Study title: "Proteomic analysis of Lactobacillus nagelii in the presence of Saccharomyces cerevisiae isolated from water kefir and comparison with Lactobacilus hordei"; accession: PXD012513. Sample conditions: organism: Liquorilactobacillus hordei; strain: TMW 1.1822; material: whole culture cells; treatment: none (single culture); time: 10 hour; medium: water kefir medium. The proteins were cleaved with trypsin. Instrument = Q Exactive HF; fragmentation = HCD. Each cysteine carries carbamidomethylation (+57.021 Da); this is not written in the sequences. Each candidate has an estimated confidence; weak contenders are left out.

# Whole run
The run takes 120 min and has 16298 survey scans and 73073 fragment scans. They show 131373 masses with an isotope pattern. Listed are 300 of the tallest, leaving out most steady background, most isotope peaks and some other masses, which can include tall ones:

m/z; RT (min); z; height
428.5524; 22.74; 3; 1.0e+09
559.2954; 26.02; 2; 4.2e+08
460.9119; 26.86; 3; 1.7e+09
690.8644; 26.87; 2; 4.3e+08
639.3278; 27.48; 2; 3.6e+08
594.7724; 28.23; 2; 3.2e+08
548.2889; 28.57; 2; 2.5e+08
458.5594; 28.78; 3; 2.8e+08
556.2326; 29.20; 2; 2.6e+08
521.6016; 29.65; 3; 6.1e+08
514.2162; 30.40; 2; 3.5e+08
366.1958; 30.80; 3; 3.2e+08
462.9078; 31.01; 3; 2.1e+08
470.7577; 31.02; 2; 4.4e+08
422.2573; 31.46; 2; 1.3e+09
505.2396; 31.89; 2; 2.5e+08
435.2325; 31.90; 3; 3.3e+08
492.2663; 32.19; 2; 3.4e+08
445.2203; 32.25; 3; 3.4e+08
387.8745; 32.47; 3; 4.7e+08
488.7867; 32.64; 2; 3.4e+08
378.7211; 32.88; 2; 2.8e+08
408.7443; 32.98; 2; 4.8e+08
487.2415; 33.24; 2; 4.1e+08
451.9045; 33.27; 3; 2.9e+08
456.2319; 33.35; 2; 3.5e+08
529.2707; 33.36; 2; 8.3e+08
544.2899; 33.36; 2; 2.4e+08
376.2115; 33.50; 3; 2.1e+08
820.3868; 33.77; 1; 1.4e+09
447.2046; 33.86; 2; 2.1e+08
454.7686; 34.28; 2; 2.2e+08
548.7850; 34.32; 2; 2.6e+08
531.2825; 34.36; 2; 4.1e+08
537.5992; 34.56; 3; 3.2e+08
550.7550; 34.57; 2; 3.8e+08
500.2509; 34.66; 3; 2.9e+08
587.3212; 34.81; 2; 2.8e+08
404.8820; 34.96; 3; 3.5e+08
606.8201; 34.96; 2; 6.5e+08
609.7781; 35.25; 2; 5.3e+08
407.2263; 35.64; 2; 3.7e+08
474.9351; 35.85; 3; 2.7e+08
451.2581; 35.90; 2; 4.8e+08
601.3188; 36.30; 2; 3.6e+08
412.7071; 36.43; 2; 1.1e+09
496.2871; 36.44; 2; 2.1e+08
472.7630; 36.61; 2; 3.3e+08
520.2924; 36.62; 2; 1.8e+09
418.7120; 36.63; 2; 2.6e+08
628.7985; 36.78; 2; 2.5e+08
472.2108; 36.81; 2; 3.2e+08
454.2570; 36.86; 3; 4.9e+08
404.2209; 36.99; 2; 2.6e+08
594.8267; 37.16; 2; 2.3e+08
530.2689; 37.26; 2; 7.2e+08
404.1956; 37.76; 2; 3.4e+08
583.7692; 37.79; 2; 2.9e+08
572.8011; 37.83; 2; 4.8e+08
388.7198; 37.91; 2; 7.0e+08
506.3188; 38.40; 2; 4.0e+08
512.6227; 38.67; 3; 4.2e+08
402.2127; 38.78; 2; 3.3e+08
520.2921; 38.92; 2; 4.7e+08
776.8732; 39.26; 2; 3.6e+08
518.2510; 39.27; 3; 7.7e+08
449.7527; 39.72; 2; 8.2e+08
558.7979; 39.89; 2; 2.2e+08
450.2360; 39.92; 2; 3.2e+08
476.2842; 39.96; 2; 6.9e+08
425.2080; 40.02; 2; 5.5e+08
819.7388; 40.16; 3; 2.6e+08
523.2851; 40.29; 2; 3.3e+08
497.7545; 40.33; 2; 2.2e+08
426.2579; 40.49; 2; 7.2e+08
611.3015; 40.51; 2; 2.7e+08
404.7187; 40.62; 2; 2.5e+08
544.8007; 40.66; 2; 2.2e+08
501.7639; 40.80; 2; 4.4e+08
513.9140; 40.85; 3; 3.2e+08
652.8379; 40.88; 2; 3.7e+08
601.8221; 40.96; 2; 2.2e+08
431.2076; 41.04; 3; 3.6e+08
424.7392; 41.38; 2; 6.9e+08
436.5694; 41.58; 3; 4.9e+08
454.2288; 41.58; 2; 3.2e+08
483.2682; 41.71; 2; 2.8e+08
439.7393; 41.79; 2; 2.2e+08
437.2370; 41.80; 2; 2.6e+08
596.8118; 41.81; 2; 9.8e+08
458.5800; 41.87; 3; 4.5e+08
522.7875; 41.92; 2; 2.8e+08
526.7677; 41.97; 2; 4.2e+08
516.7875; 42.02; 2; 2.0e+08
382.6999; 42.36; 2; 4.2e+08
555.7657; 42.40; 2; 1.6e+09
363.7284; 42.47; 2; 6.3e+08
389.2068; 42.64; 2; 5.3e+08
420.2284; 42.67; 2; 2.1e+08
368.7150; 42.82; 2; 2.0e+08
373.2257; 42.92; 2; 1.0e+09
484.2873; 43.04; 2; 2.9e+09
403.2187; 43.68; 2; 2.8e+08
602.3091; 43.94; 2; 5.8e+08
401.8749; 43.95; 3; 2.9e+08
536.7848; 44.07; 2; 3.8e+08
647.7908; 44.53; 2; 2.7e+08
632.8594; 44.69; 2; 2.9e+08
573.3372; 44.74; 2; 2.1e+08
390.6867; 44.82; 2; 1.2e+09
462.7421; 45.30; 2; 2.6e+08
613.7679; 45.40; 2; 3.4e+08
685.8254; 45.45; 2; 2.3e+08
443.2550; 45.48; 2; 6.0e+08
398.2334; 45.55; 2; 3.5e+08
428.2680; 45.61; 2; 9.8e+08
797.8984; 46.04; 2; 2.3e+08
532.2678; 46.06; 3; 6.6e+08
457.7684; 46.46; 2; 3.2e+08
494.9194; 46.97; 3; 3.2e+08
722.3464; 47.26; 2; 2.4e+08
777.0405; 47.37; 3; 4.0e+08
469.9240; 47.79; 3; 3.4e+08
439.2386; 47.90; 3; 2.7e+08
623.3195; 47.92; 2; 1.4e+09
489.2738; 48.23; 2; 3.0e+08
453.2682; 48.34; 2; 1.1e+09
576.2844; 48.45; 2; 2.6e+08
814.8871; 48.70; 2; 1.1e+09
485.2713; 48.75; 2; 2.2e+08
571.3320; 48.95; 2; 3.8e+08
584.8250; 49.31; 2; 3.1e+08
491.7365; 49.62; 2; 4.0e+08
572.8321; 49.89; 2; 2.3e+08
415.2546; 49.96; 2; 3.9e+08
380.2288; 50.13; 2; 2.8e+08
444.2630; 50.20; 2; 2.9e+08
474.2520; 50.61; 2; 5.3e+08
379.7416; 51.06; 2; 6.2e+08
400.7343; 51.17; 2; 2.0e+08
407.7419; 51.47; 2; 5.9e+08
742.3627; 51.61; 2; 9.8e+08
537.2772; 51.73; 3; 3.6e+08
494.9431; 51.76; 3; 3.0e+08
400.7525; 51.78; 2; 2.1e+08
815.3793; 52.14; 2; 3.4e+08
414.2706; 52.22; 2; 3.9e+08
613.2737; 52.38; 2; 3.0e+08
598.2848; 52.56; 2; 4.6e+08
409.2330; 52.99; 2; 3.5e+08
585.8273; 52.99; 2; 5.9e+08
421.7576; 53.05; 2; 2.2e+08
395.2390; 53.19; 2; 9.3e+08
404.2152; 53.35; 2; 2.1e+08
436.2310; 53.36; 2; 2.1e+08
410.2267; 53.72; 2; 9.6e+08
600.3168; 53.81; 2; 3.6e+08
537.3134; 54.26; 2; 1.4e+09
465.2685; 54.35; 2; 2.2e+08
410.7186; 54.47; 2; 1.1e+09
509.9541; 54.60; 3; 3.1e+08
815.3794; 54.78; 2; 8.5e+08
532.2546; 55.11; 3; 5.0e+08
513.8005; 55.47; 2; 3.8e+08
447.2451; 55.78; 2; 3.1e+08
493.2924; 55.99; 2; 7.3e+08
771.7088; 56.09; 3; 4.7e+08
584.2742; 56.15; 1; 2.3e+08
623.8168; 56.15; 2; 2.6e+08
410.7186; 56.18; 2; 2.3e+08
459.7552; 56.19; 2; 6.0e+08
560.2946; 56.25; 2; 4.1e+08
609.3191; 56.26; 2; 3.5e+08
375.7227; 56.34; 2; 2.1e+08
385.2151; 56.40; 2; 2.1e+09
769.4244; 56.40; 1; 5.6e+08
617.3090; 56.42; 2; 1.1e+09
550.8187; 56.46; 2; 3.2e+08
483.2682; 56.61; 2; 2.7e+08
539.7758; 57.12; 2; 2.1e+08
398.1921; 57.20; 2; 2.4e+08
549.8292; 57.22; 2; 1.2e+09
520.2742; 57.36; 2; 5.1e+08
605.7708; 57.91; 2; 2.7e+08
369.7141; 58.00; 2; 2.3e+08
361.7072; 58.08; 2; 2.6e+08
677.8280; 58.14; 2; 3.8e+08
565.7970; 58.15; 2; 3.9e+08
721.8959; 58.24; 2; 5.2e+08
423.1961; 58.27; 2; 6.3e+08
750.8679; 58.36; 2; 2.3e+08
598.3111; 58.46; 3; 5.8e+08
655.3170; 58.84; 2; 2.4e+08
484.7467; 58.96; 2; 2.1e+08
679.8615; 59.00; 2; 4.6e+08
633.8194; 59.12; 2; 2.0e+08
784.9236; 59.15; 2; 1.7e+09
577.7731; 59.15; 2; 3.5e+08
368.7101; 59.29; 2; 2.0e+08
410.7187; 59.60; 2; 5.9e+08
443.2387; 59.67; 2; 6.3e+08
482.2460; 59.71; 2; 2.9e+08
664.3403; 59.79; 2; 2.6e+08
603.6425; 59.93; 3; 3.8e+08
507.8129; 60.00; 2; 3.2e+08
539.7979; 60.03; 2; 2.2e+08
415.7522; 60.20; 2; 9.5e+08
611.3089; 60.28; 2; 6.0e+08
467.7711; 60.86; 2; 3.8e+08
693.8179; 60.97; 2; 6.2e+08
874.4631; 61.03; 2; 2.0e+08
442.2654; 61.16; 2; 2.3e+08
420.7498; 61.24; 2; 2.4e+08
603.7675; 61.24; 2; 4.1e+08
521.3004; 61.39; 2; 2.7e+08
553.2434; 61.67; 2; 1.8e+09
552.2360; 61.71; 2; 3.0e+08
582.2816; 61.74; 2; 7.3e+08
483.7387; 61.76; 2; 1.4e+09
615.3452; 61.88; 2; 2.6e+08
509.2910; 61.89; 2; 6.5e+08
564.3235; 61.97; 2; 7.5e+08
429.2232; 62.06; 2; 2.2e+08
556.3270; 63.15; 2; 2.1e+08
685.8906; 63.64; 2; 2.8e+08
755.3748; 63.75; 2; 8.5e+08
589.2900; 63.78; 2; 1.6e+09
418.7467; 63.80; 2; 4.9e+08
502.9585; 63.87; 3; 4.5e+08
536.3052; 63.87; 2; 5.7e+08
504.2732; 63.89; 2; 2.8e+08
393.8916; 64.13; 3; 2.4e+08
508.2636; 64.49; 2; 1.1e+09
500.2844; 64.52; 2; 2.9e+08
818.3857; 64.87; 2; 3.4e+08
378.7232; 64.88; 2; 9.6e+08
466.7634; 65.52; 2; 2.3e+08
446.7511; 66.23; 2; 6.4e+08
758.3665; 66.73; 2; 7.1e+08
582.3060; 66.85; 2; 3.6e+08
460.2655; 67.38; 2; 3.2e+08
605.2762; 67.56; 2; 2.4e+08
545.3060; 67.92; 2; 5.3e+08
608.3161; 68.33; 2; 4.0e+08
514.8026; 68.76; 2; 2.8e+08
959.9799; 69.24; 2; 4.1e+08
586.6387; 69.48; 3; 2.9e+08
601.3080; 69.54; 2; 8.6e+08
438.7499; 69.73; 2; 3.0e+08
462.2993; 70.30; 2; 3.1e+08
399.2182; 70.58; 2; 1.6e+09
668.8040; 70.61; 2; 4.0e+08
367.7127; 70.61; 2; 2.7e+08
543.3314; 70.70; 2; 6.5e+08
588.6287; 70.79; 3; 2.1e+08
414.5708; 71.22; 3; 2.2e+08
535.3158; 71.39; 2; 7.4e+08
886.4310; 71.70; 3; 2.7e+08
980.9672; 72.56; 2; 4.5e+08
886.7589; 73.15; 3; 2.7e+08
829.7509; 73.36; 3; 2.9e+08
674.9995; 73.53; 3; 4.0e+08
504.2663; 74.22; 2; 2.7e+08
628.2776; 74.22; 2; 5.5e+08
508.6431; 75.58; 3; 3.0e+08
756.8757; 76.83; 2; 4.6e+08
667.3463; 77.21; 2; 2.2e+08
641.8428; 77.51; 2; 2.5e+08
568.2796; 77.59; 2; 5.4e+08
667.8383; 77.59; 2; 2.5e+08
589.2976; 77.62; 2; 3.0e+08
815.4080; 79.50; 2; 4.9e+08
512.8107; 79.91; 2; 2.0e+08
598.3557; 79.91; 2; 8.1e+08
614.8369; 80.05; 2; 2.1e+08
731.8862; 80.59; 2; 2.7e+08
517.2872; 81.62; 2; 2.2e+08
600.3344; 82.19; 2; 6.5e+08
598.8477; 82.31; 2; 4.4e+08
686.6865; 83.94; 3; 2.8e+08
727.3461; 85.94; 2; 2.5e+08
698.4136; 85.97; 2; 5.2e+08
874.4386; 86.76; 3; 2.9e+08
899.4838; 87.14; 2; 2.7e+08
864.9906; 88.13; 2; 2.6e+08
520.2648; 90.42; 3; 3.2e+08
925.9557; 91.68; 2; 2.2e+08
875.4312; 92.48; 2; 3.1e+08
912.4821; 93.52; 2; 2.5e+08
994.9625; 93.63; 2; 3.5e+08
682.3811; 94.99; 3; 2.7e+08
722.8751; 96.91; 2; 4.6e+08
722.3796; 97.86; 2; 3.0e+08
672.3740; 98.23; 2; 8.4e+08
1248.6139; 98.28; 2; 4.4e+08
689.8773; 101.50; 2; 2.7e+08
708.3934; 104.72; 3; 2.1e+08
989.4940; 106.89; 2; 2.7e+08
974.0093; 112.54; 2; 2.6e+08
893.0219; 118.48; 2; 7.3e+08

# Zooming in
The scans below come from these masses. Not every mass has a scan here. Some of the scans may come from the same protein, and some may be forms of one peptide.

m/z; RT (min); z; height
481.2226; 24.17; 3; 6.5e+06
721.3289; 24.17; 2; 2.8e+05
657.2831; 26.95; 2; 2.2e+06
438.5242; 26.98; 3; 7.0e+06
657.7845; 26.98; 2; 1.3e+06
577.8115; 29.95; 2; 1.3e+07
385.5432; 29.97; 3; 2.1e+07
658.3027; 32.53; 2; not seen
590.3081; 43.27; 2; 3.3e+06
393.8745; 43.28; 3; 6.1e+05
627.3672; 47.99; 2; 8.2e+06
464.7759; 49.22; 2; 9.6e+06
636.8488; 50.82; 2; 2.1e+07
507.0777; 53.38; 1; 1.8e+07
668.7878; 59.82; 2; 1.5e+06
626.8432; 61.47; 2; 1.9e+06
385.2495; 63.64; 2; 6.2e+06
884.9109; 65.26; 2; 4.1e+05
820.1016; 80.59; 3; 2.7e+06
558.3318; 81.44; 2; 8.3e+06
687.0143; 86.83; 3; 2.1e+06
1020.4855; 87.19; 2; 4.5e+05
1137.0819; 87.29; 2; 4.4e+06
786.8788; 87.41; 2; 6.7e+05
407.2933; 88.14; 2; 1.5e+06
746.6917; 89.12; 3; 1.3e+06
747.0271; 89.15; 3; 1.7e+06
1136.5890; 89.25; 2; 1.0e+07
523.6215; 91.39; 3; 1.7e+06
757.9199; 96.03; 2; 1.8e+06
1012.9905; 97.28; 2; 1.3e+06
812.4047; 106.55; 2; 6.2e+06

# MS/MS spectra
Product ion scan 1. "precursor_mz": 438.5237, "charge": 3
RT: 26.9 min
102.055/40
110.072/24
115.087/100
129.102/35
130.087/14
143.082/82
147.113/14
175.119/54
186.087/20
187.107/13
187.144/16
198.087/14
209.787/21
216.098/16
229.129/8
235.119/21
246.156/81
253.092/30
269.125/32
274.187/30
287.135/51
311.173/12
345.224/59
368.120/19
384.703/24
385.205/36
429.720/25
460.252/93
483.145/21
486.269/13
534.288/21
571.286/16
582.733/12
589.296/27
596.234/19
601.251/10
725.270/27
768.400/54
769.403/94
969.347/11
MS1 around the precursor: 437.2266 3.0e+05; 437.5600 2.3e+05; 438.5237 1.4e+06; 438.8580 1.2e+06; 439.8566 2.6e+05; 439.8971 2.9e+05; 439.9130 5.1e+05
Fragment annotation:
mz,ion
175.12,y1
246.16,y2
345.22,y3
460.25,y4
589.30,y5
596.23,b5
725.27,b6
969.35,b8
229.13,y2-NH3
571.29,y5-H2O
368.12,int DHD
483.15,int DHDD
102.06,imm. E
110.07,imm. H
Top hit: IDHDDEEDVAR
Confidence: very high
Lower-ranked matches: none close
From: Divalent metal cation transporter (BSQ49_10330, A0A3S6QR63, Liquorilactobacillus hordei)

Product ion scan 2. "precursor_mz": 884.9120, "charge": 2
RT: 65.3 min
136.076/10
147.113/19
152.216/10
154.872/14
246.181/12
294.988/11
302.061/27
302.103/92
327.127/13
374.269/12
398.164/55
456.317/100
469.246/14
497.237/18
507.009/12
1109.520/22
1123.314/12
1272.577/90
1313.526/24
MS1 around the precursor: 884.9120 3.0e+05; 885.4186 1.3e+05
Fragment annotation:
mz,ion
1109.52,y9
1272.58,y10
327.13,b3
398.16,b4
497.24,b5
136.08,imm. Y
Top hit: DPNAVYYEQSENALR
Confidence: high
Lower-ranked matches: none close
From: Chromosome partitioning protein ParB (BSQ49_10730, A0A3S6QR79, Liquorilactobacillus hordei)

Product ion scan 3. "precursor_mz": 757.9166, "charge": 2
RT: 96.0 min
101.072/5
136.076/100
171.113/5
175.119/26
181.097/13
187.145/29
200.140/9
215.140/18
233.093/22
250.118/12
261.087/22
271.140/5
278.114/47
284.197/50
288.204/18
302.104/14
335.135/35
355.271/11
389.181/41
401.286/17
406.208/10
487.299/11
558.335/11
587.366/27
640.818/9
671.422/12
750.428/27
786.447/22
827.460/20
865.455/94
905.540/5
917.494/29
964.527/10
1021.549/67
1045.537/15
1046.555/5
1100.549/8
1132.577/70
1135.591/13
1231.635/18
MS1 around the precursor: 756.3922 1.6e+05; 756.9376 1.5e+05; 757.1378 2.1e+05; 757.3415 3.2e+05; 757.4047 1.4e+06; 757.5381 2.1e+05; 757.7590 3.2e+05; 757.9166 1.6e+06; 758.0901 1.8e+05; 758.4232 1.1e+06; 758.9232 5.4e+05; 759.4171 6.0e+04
Fragment annotation:
mz,ion
175.12,y1
288.20,y2
487.30,y4
558.34,y5
671.42,y6
786.45,y7
917.49,y8
1045.54,y9
1132.58,y10
1231.64,y11
171.11,b2
284.20,b3
271.14,int AQA
101.07,imm. Q
Top hit: LGIVSQMDLAQAIR
Confidence: high
Lower-ranked matches: none close
From: Divalent metal cation transporter (BSQ49_10330, A0A3S6QR63, Liquorilactobacillus hordei)

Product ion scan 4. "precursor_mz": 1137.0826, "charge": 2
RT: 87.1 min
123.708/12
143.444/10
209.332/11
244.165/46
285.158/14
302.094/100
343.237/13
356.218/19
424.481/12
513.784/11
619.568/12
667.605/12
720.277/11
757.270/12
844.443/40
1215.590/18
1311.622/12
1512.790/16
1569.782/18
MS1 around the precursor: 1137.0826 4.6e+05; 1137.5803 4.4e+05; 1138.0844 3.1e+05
Fragment annotation:
mz,ion
244.17,y2
343.24,y3
844.44,y8
1215.59,y11
1512.79,y14
1569.78,y15
356.22,b3
Top hit: LIEYANGPSLEEIN(deam)GTVEVPK
Confidence: moderate
Lower-ranked matches: none close
From: Divalent metal cation transporter (BSQ49_10330, A0A3S6QR63, Liquorilactobacillus hordei), if the peptide is right

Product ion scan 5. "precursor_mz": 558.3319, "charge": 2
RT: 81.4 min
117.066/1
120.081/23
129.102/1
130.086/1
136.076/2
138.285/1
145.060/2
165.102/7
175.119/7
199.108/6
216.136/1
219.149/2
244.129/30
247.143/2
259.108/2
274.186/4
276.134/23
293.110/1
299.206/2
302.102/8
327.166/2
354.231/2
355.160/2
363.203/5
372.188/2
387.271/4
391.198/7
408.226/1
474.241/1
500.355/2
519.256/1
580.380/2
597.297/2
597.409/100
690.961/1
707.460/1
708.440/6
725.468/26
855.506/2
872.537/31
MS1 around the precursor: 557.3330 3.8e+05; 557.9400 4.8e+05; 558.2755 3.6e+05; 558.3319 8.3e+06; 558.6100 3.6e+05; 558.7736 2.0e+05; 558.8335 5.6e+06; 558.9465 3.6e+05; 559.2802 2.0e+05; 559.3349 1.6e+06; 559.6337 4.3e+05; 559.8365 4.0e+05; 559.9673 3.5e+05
Fragment annotation:
mz,ion
175.12,y1
274.19,y2
387.27,y3
500.36,y4
597.41,y5
299.21,y5^2+
725.47,y6
872.54,y7
145.06,b2
244.13,b3
391.20,b4
519.26,b5
580.38,y5-NH3
708.44,y6-NH3
855.51,y7-NH3
117.07,a2
216.14,a3
363.20,a4
219.15,int VF-CO
247.14,int VF
276.13,int FQ
120.08,imm. F
Top hit: SGVFQPIIVR
Confidence: very high
Lower-ranked matches: none close
From: Chromosome partitioning protein ParB (BSQ49_10730, A0A3S6QR79, Liquorilactobacillus hordei)

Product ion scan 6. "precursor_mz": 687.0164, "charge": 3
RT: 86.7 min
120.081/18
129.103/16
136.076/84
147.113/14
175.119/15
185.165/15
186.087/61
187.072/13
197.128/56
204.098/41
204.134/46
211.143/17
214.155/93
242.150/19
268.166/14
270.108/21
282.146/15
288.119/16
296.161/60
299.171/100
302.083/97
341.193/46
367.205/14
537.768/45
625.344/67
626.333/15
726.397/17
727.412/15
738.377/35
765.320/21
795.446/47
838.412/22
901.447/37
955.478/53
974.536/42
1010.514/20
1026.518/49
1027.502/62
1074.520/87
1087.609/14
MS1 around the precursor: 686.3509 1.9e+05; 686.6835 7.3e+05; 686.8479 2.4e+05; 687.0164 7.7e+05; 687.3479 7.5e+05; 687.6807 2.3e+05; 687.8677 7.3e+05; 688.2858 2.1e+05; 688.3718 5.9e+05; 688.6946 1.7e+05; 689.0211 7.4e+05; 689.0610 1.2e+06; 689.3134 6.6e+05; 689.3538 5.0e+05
Fragment annotation: no ion series assigned
Top hit: no peptide assigned

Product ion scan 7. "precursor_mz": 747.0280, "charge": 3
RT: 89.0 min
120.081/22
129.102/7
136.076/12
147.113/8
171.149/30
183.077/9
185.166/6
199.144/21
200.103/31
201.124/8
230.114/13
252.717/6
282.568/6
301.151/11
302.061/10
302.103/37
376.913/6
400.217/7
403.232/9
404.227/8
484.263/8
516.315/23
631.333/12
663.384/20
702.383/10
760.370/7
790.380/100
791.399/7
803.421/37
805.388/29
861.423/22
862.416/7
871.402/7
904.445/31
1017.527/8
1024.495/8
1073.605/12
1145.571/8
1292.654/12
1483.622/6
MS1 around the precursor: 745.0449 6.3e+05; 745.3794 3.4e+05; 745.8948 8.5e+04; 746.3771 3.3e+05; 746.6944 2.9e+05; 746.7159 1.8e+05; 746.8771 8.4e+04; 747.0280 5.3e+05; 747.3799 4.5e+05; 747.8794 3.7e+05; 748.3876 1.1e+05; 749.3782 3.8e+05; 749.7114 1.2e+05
Fragment annotation:
mz,ion
484.26,y4
631.33,y5
760.37,y6
861.42,y7
1024.50,y8
790.38,y13^2+
199.14,b2
171.15,a2
301.15,int TQA
400.22,int VTQA
120.08,imm. F
136.08,imm. Y
Top hit: VVTQACPPDVFYTEFTHAR picked at isotope +1
Confidence: high
Lower-ranked matches: none close
From: tRNA-dihydrouridine synthase (BSQ49_09015, A0A3Q8CMD3, Liquorilactobacillus hordei)

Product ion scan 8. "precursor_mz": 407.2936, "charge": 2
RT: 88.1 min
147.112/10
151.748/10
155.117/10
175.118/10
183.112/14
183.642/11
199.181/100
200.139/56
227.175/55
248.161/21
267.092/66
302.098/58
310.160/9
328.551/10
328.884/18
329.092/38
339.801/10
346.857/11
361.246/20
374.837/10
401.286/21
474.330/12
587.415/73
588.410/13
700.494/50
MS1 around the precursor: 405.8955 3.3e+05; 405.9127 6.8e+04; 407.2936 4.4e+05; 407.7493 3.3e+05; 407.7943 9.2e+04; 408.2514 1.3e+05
Fragment annotation:
mz,ion
147.11,y1
248.16,y2
361.25,y3
474.33,y4
587.42,y5
700.49,y6
227.18,b2
199.18,a2
Top hit: LLLLLTK
Confidence: moderate
Lower-ranked matches: ILLLLTK (very low)
Mass alone cannot separate the I and L versions.
From: Divalent metal cation transporter (BSQ49_10330, A0A3S6QR63, Liquorilactobacillus hordei)

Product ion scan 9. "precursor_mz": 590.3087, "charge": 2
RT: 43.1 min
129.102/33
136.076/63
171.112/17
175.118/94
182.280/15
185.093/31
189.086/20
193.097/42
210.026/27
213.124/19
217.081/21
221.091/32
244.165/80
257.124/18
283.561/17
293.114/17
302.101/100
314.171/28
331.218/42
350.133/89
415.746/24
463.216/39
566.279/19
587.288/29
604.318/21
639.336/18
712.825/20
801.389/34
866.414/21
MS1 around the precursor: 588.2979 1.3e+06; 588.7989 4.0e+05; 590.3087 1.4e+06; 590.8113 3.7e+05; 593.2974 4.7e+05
Fragment annotation:
mz,ion
175.12,y1
331.22,y2
604.32,y5
415.75,y7^2+
221.09,b2
350.13,b3
463.22,b4
587.29,y5-NH3
193.10,a2
293.11,int YE
136.08,imm. Y
Top hit: GYEIISGERR
Confidence: very high
Lower-ranked matches: none close
From: Chromosome partitioning protein ParB (BSQ49_10730, A0A3S6QR79, Liquorilactobacillus hordei)

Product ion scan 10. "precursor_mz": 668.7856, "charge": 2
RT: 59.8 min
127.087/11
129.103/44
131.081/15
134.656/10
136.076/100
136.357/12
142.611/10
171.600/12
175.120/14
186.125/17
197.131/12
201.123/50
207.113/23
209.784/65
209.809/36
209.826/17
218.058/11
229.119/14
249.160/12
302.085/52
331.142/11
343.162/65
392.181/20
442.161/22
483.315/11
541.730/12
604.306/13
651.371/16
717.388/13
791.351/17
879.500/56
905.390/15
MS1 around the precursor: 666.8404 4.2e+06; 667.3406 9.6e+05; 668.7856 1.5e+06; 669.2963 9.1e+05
Fragment annotation: no ion series assigned
Top hit: unassigned

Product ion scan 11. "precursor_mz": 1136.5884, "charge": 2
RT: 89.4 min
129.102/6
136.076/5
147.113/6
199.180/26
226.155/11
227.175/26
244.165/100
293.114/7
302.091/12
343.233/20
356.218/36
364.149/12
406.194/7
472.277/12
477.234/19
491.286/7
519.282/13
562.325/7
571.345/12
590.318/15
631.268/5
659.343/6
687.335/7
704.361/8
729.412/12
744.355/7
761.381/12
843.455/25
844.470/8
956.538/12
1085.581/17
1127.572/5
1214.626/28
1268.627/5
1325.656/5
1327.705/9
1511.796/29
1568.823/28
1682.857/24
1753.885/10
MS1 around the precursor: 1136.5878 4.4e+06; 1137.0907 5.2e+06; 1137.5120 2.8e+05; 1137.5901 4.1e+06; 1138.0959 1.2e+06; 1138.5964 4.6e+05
Fragment annotation:
mz,ion
147.11,y1
244.17,y2
343.23,y3
472.28,y4
571.35,y5
729.41,y7
843.46,y8
956.54,y9
1085.58,y10
1214.63,y11
1327.71,y12
1511.80,y14
1568.82,y15
1682.86,y16
1753.89,y17
227.18,b2
356.22,b3
519.28,b4
590.32,b5
704.36,b6
761.38,b7
129.10,y1-H2O
226.16,y2-H2O
687.34,b6-NH3
744.36,b7-NH3
199.18,a2
491.29,a4
562.33,a5
1127.57,p-H2O^2+
293.11,int EY
364.15,int EYA
406.19,int IEY
477.23,int IEYA
136.08,imm. Y
Top hit: LIEYANGPSLEEINGTVEVPK
Confidence: very high
Lower-ranked matches: none close
From: Divalent metal cation transporter (BSQ49_10330, A0A3S6QR63, Liquorilactobacillus hordei)

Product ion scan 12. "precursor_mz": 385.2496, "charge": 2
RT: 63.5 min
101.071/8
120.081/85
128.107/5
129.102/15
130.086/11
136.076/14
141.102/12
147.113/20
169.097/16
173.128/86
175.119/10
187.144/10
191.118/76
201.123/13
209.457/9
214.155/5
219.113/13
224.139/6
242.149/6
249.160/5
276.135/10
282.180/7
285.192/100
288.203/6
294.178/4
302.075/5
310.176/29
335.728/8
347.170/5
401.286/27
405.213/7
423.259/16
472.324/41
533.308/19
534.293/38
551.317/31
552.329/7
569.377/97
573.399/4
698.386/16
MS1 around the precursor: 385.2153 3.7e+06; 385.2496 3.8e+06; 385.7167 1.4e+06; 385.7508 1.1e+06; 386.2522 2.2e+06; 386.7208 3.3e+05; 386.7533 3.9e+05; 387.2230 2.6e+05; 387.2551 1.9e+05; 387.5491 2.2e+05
Fragment annotation:
mz,ion
175.12,y1
288.20,y2
401.29,y3
472.32,y4
569.38,y5
285.19,y5^2+
201.12,b2
173.13,a2
141.10,int PA-CO
169.10,int PA
282.18,int IPA
Top hit: SIPAIIR
Confidence: very high
Lower-ranked matches: none close
From: Chromosome partitioning protein ParB (BSQ49_10730, A0A3S6QR79, Liquorilactobacillus hordei)

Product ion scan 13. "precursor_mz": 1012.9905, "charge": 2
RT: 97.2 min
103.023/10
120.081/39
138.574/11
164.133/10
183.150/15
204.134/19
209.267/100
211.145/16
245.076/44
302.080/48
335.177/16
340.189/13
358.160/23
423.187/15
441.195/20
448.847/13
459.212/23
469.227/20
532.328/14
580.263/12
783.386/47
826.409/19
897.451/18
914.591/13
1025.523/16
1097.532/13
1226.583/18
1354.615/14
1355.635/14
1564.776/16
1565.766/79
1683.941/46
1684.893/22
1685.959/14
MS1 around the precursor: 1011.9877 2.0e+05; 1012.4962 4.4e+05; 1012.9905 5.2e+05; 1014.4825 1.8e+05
Fragment annotation:
mz,ion
204.13,y2
335.18,y3
826.41,y7
897.45,y8
1097.53,y10
1226.58,y11
1355.64,y12
1565.77,y14
783.39,y14^2+
245.08,b2
358.16,b3
459.21,b4
441.20,b4-H2O
183.15,int PL-CO
211.15,int PL
340.19,int PLE
Top hit: EDLTPLEEAQ(deam)AYNTLMGK picked at isotope +1
Confidence: moderate
Lower-ranked matches: EDLTPLEEAQAYNTLMGK picked at isotope +2 (very low)
A deamidated peptide is hard to tell from a heavier isotope of the unmodified one.
From: Chromosome partitioning protein ParB (BSQ49_10730, A0A3S6QR79, Liquorilactobacillus hordei)

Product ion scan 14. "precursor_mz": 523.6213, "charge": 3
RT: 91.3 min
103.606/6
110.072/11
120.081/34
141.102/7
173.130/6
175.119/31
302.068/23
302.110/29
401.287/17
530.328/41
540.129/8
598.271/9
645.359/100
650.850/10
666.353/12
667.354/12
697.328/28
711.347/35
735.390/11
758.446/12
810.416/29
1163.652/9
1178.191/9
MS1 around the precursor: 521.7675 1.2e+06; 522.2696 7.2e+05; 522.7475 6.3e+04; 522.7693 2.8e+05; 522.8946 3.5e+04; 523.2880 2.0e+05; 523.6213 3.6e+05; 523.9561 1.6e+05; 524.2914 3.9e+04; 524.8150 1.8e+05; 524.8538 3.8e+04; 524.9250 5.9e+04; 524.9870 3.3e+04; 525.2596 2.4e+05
Fragment annotation:
mz,ion
175.12,y1
401.29,y3
530.33,y4
645.36,y5
758.45,y6
1163.65,y9
650.85,y10^2+
697.33,b6
810.42,b7
711.35,int PAHYEL
110.07,imm. H
Top hit: VPAHYELIDEIIR picked at isotope +1
Confidence: very high
Lower-ranked matches: none close
From: tRNA-dihydrouridine synthase (BSQ49_09015, A0A3Q8CMD3, Liquorilactobacillus hordei)

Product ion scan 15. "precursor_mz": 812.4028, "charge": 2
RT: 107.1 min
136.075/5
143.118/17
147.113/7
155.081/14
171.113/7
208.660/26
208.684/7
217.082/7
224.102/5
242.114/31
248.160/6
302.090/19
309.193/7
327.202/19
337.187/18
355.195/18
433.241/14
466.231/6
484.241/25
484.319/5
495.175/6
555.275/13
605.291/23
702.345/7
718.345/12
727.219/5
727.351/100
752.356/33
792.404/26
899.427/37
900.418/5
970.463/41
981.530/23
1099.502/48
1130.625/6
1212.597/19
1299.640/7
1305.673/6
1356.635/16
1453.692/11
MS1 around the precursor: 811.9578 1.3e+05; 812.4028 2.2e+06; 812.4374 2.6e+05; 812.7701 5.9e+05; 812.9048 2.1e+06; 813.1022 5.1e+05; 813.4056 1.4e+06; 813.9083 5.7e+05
Fragment annotation:
mz,ion
147.11,y1
248.16,y2
433.24,y4
605.29,y6
752.36,y7
899.43,y8
970.46,y9
1099.50,y10
1212.60,y11
1356.64,y13
1453.69,y14
727.35,y14^2+
171.11,b2
718.35,y14-H2O^2+
143.12,a2
155.08,int PG
224.10,int PGS-H2O
242.11,int PGS
355.20,int LPGS
484.24,int PGSIE
555.28,int PGSIEA
Top hit: GLPGSIEAFFGDNATK
Confidence: very high
Lower-ranked matches: none close
From: Divalent metal cation transporter (BSQ49_10330, A0A3S6QR63, Liquorilactobacillus hordei)

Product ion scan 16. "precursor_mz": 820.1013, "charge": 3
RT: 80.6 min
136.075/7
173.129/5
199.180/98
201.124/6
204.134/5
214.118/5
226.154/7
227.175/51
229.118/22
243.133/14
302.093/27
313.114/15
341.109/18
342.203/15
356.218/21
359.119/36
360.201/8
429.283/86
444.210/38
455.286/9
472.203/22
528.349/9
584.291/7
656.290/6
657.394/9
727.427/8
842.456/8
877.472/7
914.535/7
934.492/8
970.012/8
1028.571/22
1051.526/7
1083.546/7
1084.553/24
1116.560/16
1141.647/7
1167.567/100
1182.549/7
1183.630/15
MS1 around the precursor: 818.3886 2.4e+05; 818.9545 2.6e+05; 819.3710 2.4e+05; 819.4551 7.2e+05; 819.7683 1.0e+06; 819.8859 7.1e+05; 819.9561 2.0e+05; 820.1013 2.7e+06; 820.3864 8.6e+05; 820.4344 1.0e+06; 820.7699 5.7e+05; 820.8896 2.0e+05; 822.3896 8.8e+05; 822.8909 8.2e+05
Fragment annotation:
mz,ion
204.13,y2
429.28,y4
528.35,y5
657.39,y6
914.54,y9
1028.57,y10
1141.65,y11
877.47,y17^2+
934.49,y18^2+
970.01,y19^2+
227.18,b2
356.22,b3
199.18,a2
173.13,int SL-CO
201.12,int SL
226.15,int PK
229.12,int VE
243.13,int IE
136.08,imm. Y
Top hit: LIEYANGPSLEEINGTVEVPKGK picked at isotope +1
Confidence: very high
Lower-ranked matches: none close
From: Divalent metal cation transporter (BSQ49_10330, A0A3S6QR63, Liquorilactobacillus hordei)

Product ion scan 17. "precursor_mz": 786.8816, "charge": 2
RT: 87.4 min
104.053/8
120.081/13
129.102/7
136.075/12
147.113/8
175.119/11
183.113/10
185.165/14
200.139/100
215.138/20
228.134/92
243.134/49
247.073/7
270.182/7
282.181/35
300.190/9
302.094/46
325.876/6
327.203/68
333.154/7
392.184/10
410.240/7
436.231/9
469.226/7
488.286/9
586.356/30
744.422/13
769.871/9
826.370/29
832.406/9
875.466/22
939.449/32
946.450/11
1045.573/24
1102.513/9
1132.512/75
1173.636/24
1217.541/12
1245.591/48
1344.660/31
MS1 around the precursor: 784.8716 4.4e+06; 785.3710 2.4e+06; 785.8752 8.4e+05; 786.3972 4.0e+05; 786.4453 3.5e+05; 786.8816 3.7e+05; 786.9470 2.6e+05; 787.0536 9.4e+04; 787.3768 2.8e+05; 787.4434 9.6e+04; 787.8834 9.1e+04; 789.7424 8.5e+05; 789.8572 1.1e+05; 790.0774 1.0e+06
Fragment annotation:
mz,ion
175.12,y1
436.23,y3
826.37,y7
939.45,y8
1102.51,y9
1217.54,y10
243.13,b2
215.14,a2
392.18,int IDY
120.08,imm. F
136.08,imm. Y
Top hit: IEIDYLSTSDFNR
Confidence: very high
Lower-ranked matches: none close
From: Chromosome partitioning protein ParB (BSQ49_10730, A0A3S6QR79, Liquorilactobacillus hordei)
Another precursor seems to contribute: VSIVGAGIMGTPGITAK (2+), giving y1 147.11, b3 300.19, y6 586.36, y8 744.42, y9 875.47, y11 1045.57, y13 1173.64

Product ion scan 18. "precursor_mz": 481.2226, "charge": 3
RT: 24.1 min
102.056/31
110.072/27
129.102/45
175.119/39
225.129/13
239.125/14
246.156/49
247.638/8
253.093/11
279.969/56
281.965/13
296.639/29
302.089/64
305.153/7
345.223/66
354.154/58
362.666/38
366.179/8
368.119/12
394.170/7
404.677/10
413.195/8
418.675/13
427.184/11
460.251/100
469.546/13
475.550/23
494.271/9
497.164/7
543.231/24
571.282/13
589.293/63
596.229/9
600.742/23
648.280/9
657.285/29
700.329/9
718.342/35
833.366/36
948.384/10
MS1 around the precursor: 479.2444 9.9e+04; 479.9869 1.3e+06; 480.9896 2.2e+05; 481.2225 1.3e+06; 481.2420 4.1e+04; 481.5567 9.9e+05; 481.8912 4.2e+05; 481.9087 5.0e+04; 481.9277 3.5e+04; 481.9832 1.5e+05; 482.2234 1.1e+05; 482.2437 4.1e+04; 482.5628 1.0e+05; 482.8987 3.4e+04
Relative to scan 1, this peptide measures about 128.10 Da heavier. Recurring here: that scan's y1, y2, y3, y4 and y5.
Fragment annotation:
mz,ion
175.12,y1
246.16,y2
345.22,y3
460.25,y4
589.29,y5
718.34,y6
833.37,y7
948.38,y8
543.23,y9^2+
600.74,y10^2+
657.29,y11^2+
494.27,b4
247.64,b4^2+
305.15,b5^2+
362.67,b6^2+
427.18,b7^2+
571.28,y5-H2O
700.33,y6-H2O
648.28,y11-H2O^2+
239.13,b4-NH3^2+
296.64,b5-NH3^2+
354.15,b6-NH3^2+
418.68,b7-NH3^2+
475.55,p-NH3^3+
253.09,int DH
366.18,int IDH
368.12,int DHD
497.16,int HDDE
102.06,imm. E
110.07,imm. H
Top hit: KIDHDDEEDVAR
Confidence: very high
Lower-ranked matches: none close
From: Divalent metal cation transporter (BSQ49_10330, A0A3S6QR63, Liquorilactobacillus hordei)

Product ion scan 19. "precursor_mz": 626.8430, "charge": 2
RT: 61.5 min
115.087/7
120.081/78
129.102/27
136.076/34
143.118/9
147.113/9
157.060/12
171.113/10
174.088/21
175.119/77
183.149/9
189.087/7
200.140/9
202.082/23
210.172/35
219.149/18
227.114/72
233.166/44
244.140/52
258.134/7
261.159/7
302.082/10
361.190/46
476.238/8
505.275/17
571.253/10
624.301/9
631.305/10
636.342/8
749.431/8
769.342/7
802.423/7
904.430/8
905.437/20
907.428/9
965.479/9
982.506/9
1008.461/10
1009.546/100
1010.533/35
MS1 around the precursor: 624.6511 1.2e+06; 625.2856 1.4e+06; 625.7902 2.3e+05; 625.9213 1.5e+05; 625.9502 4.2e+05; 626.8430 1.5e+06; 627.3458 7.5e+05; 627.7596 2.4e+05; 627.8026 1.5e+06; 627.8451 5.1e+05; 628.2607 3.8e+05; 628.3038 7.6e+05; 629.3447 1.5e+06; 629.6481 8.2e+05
Fragment annotation:
mz,ion
175.12,y1
636.34,y5
749.43,y6
1009.55,y8
505.28,y8^2+
244.14,b2
802.42,b7
965.48,b8
227.11,b2-NH3
136.08,imm. Y
Top hit: SRPYIANYLR
Confidence: very high
Lower-ranked matches: none close
From: Chromosome partitioning protein ParB (BSQ49_10730, A0A3S6QR79, Liquorilactobacillus hordei)

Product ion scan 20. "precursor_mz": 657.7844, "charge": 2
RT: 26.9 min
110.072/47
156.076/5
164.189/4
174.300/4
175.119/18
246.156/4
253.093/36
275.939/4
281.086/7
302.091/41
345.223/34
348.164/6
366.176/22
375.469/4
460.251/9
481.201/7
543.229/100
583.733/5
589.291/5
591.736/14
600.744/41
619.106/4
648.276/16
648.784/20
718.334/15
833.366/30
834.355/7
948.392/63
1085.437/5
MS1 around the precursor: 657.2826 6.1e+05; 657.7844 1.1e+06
Fragment annotation:
mz,ion
175.12,y1
246.16,y2
345.22,y3
460.25,y4
589.29,y5
718.33,y6
833.37,y7
948.39,y8
1085.44,y9
543.23,y9^2+
600.74,y10^2+
366.18,b3
481.20,b4
591.74,y10-H2O^2+
348.16,b3-H2O
648.28,p-H2O^2+
253.09,int DH
110.07,imm. H
648.78,p-H2O^2+ isotope
Top hit: IDHDDEEDVAR picked at isotope +1
Confidence: very high
Lower-ranked matches: none close
From: Divalent metal cation transporter (BSQ49_10330, A0A3S6QR63, Liquorilactobacillus hordei)

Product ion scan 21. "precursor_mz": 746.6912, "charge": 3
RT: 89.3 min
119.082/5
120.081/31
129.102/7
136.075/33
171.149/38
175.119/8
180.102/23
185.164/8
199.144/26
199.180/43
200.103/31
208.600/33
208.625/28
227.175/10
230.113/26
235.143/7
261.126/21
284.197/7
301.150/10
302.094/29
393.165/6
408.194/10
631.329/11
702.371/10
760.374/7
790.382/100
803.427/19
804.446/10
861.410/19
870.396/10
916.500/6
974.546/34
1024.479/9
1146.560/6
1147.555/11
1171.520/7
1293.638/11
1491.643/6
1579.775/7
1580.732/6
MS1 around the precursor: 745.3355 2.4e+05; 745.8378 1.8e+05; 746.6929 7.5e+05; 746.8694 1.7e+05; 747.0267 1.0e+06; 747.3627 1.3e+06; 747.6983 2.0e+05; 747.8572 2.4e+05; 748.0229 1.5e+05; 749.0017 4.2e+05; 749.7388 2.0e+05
Fragment annotation:
mz,ion
175.12,y1
631.33,y5
760.37,y6
861.41,y7
1024.48,y8
790.38,y13^2+
870.40,y14^2+
199.14,b2
171.15,a2
200.10,int QA
230.11,int TQ
301.15,int TQA
120.08,imm. F
136.08,imm. Y
Top hit: VVTQACPPDVFYTEFTHAR
Confidence: high
Lower-ranked matches: none close
From: tRNA-dihydrouridine synthase (BSQ49_09015, A0A3Q8CMD3, Liquorilactobacillus hordei)

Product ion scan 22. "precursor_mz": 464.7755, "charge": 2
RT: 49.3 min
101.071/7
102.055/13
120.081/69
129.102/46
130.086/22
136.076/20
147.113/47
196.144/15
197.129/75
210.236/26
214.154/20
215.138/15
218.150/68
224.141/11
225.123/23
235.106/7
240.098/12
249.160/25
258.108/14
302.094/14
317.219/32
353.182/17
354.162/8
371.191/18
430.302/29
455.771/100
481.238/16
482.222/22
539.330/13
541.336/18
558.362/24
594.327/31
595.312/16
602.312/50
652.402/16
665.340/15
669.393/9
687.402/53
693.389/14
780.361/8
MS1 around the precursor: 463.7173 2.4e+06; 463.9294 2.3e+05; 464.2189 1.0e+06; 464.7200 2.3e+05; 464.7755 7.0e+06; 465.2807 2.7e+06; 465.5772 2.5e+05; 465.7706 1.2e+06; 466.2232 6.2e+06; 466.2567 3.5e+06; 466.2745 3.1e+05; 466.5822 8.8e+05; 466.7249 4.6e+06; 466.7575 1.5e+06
Fragment annotation:
mz,ion
147.11,y1
218.15,y2
317.22,y3
430.30,y4
558.36,y5
687.40,y6
371.19,b3
129.10,y1-H2O
130.09,y1-NH3
541.34,y5-NH3
669.39,y6-H2O
224.14,b2-H2O
225.12,b2-NH3
353.18,b3-H2O
354.16,b3-NH3
481.24,b4-H2O
482.22,b4-NH3
594.33,b5-H2O
595.31,b5-NH3
693.39,b6-H2O
101.07,a1
214.15,a2
455.77,p-H2O^2+
240.10,int EQ-H2O
258.11,int EQ
102.06,imm. E
Top hit: QLEQLVAK
Confidence: very high
Lower-ranked matches: none close
From: Chromosome partitioning protein ParB (BSQ49_10730, A0A3S6QR79, Liquorilactobacillus hordei)

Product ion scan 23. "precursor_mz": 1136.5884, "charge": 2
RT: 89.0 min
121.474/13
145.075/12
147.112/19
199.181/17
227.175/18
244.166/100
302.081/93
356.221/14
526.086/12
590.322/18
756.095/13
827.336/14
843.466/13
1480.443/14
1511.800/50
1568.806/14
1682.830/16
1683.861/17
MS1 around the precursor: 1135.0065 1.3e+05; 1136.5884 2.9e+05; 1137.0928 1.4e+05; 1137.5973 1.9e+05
Same precursor as scan 11 and at about the same time. Recurring here: scan 11's b3, b5, y1, y2, y8, y14, y15 and y16.
Fragment annotation:
mz,ion
147.11,y1
244.17,y2
843.47,y8
1511.80,y14
1568.81,y15
1682.83,y16
227.18,b2
356.22,b3
590.32,b5
199.18,a2
Top hit: LIEYANGPSLEEINGTVEVPK
Confidence: high
Lower-ranked matches: none close
From: Divalent metal cation transporter (BSQ49_10330, A0A3S6QR63, Liquorilactobacillus hordei)

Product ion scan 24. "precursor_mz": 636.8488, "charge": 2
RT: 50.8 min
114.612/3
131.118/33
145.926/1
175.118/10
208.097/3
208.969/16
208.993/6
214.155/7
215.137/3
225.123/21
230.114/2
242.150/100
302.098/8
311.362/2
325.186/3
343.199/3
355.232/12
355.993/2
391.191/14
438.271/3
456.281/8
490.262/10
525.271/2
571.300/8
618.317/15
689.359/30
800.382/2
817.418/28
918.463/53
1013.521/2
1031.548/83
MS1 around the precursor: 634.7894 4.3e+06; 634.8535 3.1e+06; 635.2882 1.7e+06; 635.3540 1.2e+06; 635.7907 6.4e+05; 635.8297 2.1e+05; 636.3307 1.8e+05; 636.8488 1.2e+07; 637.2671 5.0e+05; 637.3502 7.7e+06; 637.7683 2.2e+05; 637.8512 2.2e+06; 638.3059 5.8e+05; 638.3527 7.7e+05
Fragment annotation:
mz,ion
175.12,y1
391.19,y3
490.26,y4
618.32,y5
689.36,y6
817.42,y7
918.46,y8
1031.55,y9
242.15,b2
355.23,b3
456.28,b4
800.38,y7-NH3
571.30,y10-H2O^2+
225.12,b2-NH3
438.27,b4-H2O
214.16,a2
215.14,int LT
230.11,int TQ
325.19,int QLT-H2O
343.20,int QLT
Top hit: LQLTQAQVSER
Confidence: very high
Lower-ranked matches: none close
From: Chromosome partitioning protein ParB (BSQ49_10730, A0A3S6QR79, Liquorilactobacillus hordei)

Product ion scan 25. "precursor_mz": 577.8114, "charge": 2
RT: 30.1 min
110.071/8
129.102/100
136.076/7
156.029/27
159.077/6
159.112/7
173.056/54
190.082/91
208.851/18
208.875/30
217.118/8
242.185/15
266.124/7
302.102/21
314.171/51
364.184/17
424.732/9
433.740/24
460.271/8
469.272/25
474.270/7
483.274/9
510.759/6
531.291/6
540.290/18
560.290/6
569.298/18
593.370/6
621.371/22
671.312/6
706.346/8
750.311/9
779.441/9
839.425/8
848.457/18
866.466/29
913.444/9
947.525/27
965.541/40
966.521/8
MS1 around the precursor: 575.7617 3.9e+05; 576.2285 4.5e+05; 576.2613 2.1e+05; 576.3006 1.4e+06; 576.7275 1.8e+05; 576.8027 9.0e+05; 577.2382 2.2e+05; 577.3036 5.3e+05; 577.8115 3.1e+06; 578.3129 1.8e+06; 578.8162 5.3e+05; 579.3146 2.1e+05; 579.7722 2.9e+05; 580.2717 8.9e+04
Fragment annotation:
mz,ion
190.08,y2
671.31,y7
913.44,y9
242.19,b2
621.37,b5
779.44,b7
866.47,b8
433.74,b8^2+
965.54,b9
483.27,b9^2+
540.29,b10^2+
173.06,y2-NH3
848.46,b8-H2O
424.73,b8-H2O^2+
947.53,b9-H2O
474.27,b9-H2O^2+
531.29,b10-H2O^2+
569.30,p-NH3^2+
159.08,int SA
110.07,imm. H
Top hit: LKELHSASVNG
Confidence: very high
Lower-ranked matches: none close
From: Divalent metal cation transporter (BSQ49_10330, A0A3S6QR63, Liquorilactobacillus hordei)

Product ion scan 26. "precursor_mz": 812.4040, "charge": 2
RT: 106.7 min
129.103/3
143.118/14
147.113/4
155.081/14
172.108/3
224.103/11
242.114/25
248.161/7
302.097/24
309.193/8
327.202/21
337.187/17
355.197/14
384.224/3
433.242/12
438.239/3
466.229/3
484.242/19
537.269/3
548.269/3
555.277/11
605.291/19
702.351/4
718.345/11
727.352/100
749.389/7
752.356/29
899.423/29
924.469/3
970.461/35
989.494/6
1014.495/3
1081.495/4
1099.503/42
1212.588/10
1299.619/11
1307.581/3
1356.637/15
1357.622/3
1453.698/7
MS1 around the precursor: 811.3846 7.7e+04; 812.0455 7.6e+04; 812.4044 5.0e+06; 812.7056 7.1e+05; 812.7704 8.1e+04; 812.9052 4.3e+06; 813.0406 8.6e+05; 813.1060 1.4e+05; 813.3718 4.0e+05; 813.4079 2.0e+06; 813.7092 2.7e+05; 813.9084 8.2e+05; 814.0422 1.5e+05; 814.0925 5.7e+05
Same precursor as scan 15 and at about the same time. The peaks in common include scan 15's y7, y8, y9, y10, y11, y13, y14 and y14^2+.
Fragment annotation:
mz,ion
147.11,y1
248.16,y2
433.24,y4
548.27,y5
605.29,y6
752.36,y7
899.42,y8
970.46,y9
1099.50,y10
1212.59,y11
1299.62,y12
1356.64,y13
1453.70,y14
727.35,y14^2+
129.10,y1-H2O
1081.50,y10-H2O
718.35,y14-H2O^2+
143.12,a2
155.08,int PG
224.10,int PGS-H2O
242.11,int PGS
355.20,int LPGS
484.24,int PGSIE
555.28,int PGSIEA
Top hit: GLPGSIEAFFGDNATK
Confidence: very high
Lower-ranked matches: none close
From: Divalent metal cation transporter (BSQ49_10330, A0A3S6QR63, Liquorilactobacillus hordei)

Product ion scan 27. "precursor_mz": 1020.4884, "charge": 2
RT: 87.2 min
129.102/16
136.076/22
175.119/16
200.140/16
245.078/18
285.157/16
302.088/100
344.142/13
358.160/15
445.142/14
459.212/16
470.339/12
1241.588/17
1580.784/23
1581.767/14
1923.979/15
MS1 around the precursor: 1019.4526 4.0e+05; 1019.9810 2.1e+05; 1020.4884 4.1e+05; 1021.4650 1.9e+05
Fragment annotation:
mz,ion
1241.59,y11
1580.78,y14
245.08,b2
358.16,b3
459.21,b4
129.10,y1-H2O
136.08,imm. Y
Top hit: EDLTPLEEAQAYNTLM(ox)GK picked at isotope +1
Confidence: low
Lower-ranked matches: none close
From: Chromosome partitioning protein ParB (BSQ49_10730, A0A3S6QR79, Liquorilactobacillus hordei), if the peptide is right

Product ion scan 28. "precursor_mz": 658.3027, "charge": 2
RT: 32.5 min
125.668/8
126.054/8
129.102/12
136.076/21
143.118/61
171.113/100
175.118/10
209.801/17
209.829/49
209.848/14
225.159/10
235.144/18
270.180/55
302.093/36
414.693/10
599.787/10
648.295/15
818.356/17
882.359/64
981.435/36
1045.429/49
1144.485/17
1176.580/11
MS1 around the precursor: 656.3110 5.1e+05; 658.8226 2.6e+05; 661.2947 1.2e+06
Fragment annotation: no ion series assigned
Top hit: none found

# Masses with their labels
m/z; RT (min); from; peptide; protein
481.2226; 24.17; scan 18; KIDHDDEEDVAR; Divalent metal cation transporter (A0A3S6QR63)
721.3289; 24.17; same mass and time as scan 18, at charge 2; KIDHDDEEDVAR; Divalent metal cation transporter (A0A3S6QR63)
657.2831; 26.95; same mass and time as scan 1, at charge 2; IDHDDEEDVAR; Divalent metal cation transporter (A0A3S6QR63)
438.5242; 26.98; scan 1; IDHDDEEDVAR; Divalent metal cation transporter (A0A3S6QR63)
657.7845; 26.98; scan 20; IDHDDEEDVAR picked at isotope +1; Divalent metal cation transporter (A0A3S6QR63)
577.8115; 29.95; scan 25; LKELHSASVNG; Divalent metal cation transporter (A0A3S6QR63)
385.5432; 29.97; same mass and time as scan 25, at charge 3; LKELHSASVNG; Divalent metal cation transporter (A0A3S6QR63)
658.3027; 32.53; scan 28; unknown; -
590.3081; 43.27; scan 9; GYEIISGERR; Chromosome partitioning protein ParB (A0A3S6QR79)
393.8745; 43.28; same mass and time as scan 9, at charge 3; GYEIISGERR; Chromosome partitioning protein ParB (A0A3S6QR79)
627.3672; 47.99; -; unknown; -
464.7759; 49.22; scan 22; QLEQLVAK; Chromosome partitioning protein ParB (A0A3S6QR79)
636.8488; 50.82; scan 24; LQLTQAQVSER; Chromosome partitioning protein ParB (A0A3S6QR79)
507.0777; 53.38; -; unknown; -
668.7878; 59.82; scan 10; unknown; -
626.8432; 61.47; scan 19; SRPYIANYLR; Chromosome partitioning protein ParB (A0A3S6QR79)
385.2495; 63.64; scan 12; SIPAIIR; Chromosome partitioning protein ParB (A0A3S6QR79)
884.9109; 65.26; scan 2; DPNAVYYEQSENALR; Chromosome partitioning protein ParB (A0A3S6QR79)
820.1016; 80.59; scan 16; LIEYANGPSLEEINGTVEVPKGK picked at isotope +1; Divalent metal cation transporter (A0A3S6QR63)
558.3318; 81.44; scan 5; SGVFQPIIVR; Chromosome partitioning protein ParB (A0A3S6QR79)
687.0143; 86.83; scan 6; unknown; -
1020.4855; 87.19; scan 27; EDLTPLEEAQAYNTLM(ox)GK picked at isotope +1 (uncertain); Chromosome partitioning protein ParB (A0A3S6QR79), if the peptide is right
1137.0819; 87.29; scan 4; LIEYANGPSLEEIN(deam)GTVEVPK (uncertain); Divalent metal cation transporter (A0A3S6QR63), if the peptide is right
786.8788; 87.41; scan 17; IEIDYLSTSDFNR; Chromosome partitioning protein ParB (A0A3S6QR79)
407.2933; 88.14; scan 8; LLLLLTK (I or L uncertain); Divalent metal cation transporter (A0A3S6QR63)
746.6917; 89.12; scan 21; VVTQACPPDVFYTEFTHAR; tRNA-dihydrouridine synthase (A0A3Q8CMD3)
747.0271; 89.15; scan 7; VVTQACPPDVFYTEFTHAR picked at isotope +1; tRNA-dihydrouridine synthase (A0A3Q8CMD3)
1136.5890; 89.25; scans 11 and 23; LIEYANGPSLEEINGTVEVPK; Divalent metal cation transporter (A0A3S6QR63)
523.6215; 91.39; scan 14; VPAHYELIDEIIR picked at isotope +1; tRNA-dihydrouridine synthase (A0A3Q8CMD3)
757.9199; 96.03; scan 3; LGIVSQMDLAQAIR; Divalent metal cation transporter (A0A3S6QR63)
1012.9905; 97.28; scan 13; EDLTPLEEAQ(deam)AYNTLMGK picked at isotope +1 (uncertain); Chromosome partitioning protein ParB (A0A3S6QR79)
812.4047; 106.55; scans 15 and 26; GLPGSIEAFFGDNATK; Divalent metal cation transporter (A0A3S6QR63)

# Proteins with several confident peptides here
- Scans 1, 3, 8, 11, 15, 16, 18, 20, 23, 25 and 26: 8 peptides of Divalent metal cation transporter (BSQ49_10330, A0A3S6QR63, Liquorilactobacillus hordei). These scans cover residues 13-35, 96-109, 164-170, 255-266, 465-480 and 515-525 of its 525 residues. Scan 4 may belong here too.
- Scans 2, 5, 9, 12, 13, 17, 19, 22 and 24: 9 peptides of Chromosome partitioning protein ParB (BSQ49_10730, A0A3S6QR79, Liquorilactobacillus hordei). These scans cover residues 64-73, 79-88, 99-105, 124-152, 156-165, 215-222, 237-251 and 271-283 of its 293 residues. Scan 27 may belong here too.
- Scans 7, 14 and 21: 2 peptides of tRNA-dihydrouridine synthase (BSQ49_09015, A0A3Q8CMD3, Liquorilactobacillus hordei). These scans cover residues 43-61 and 196-208 of its 350 residues.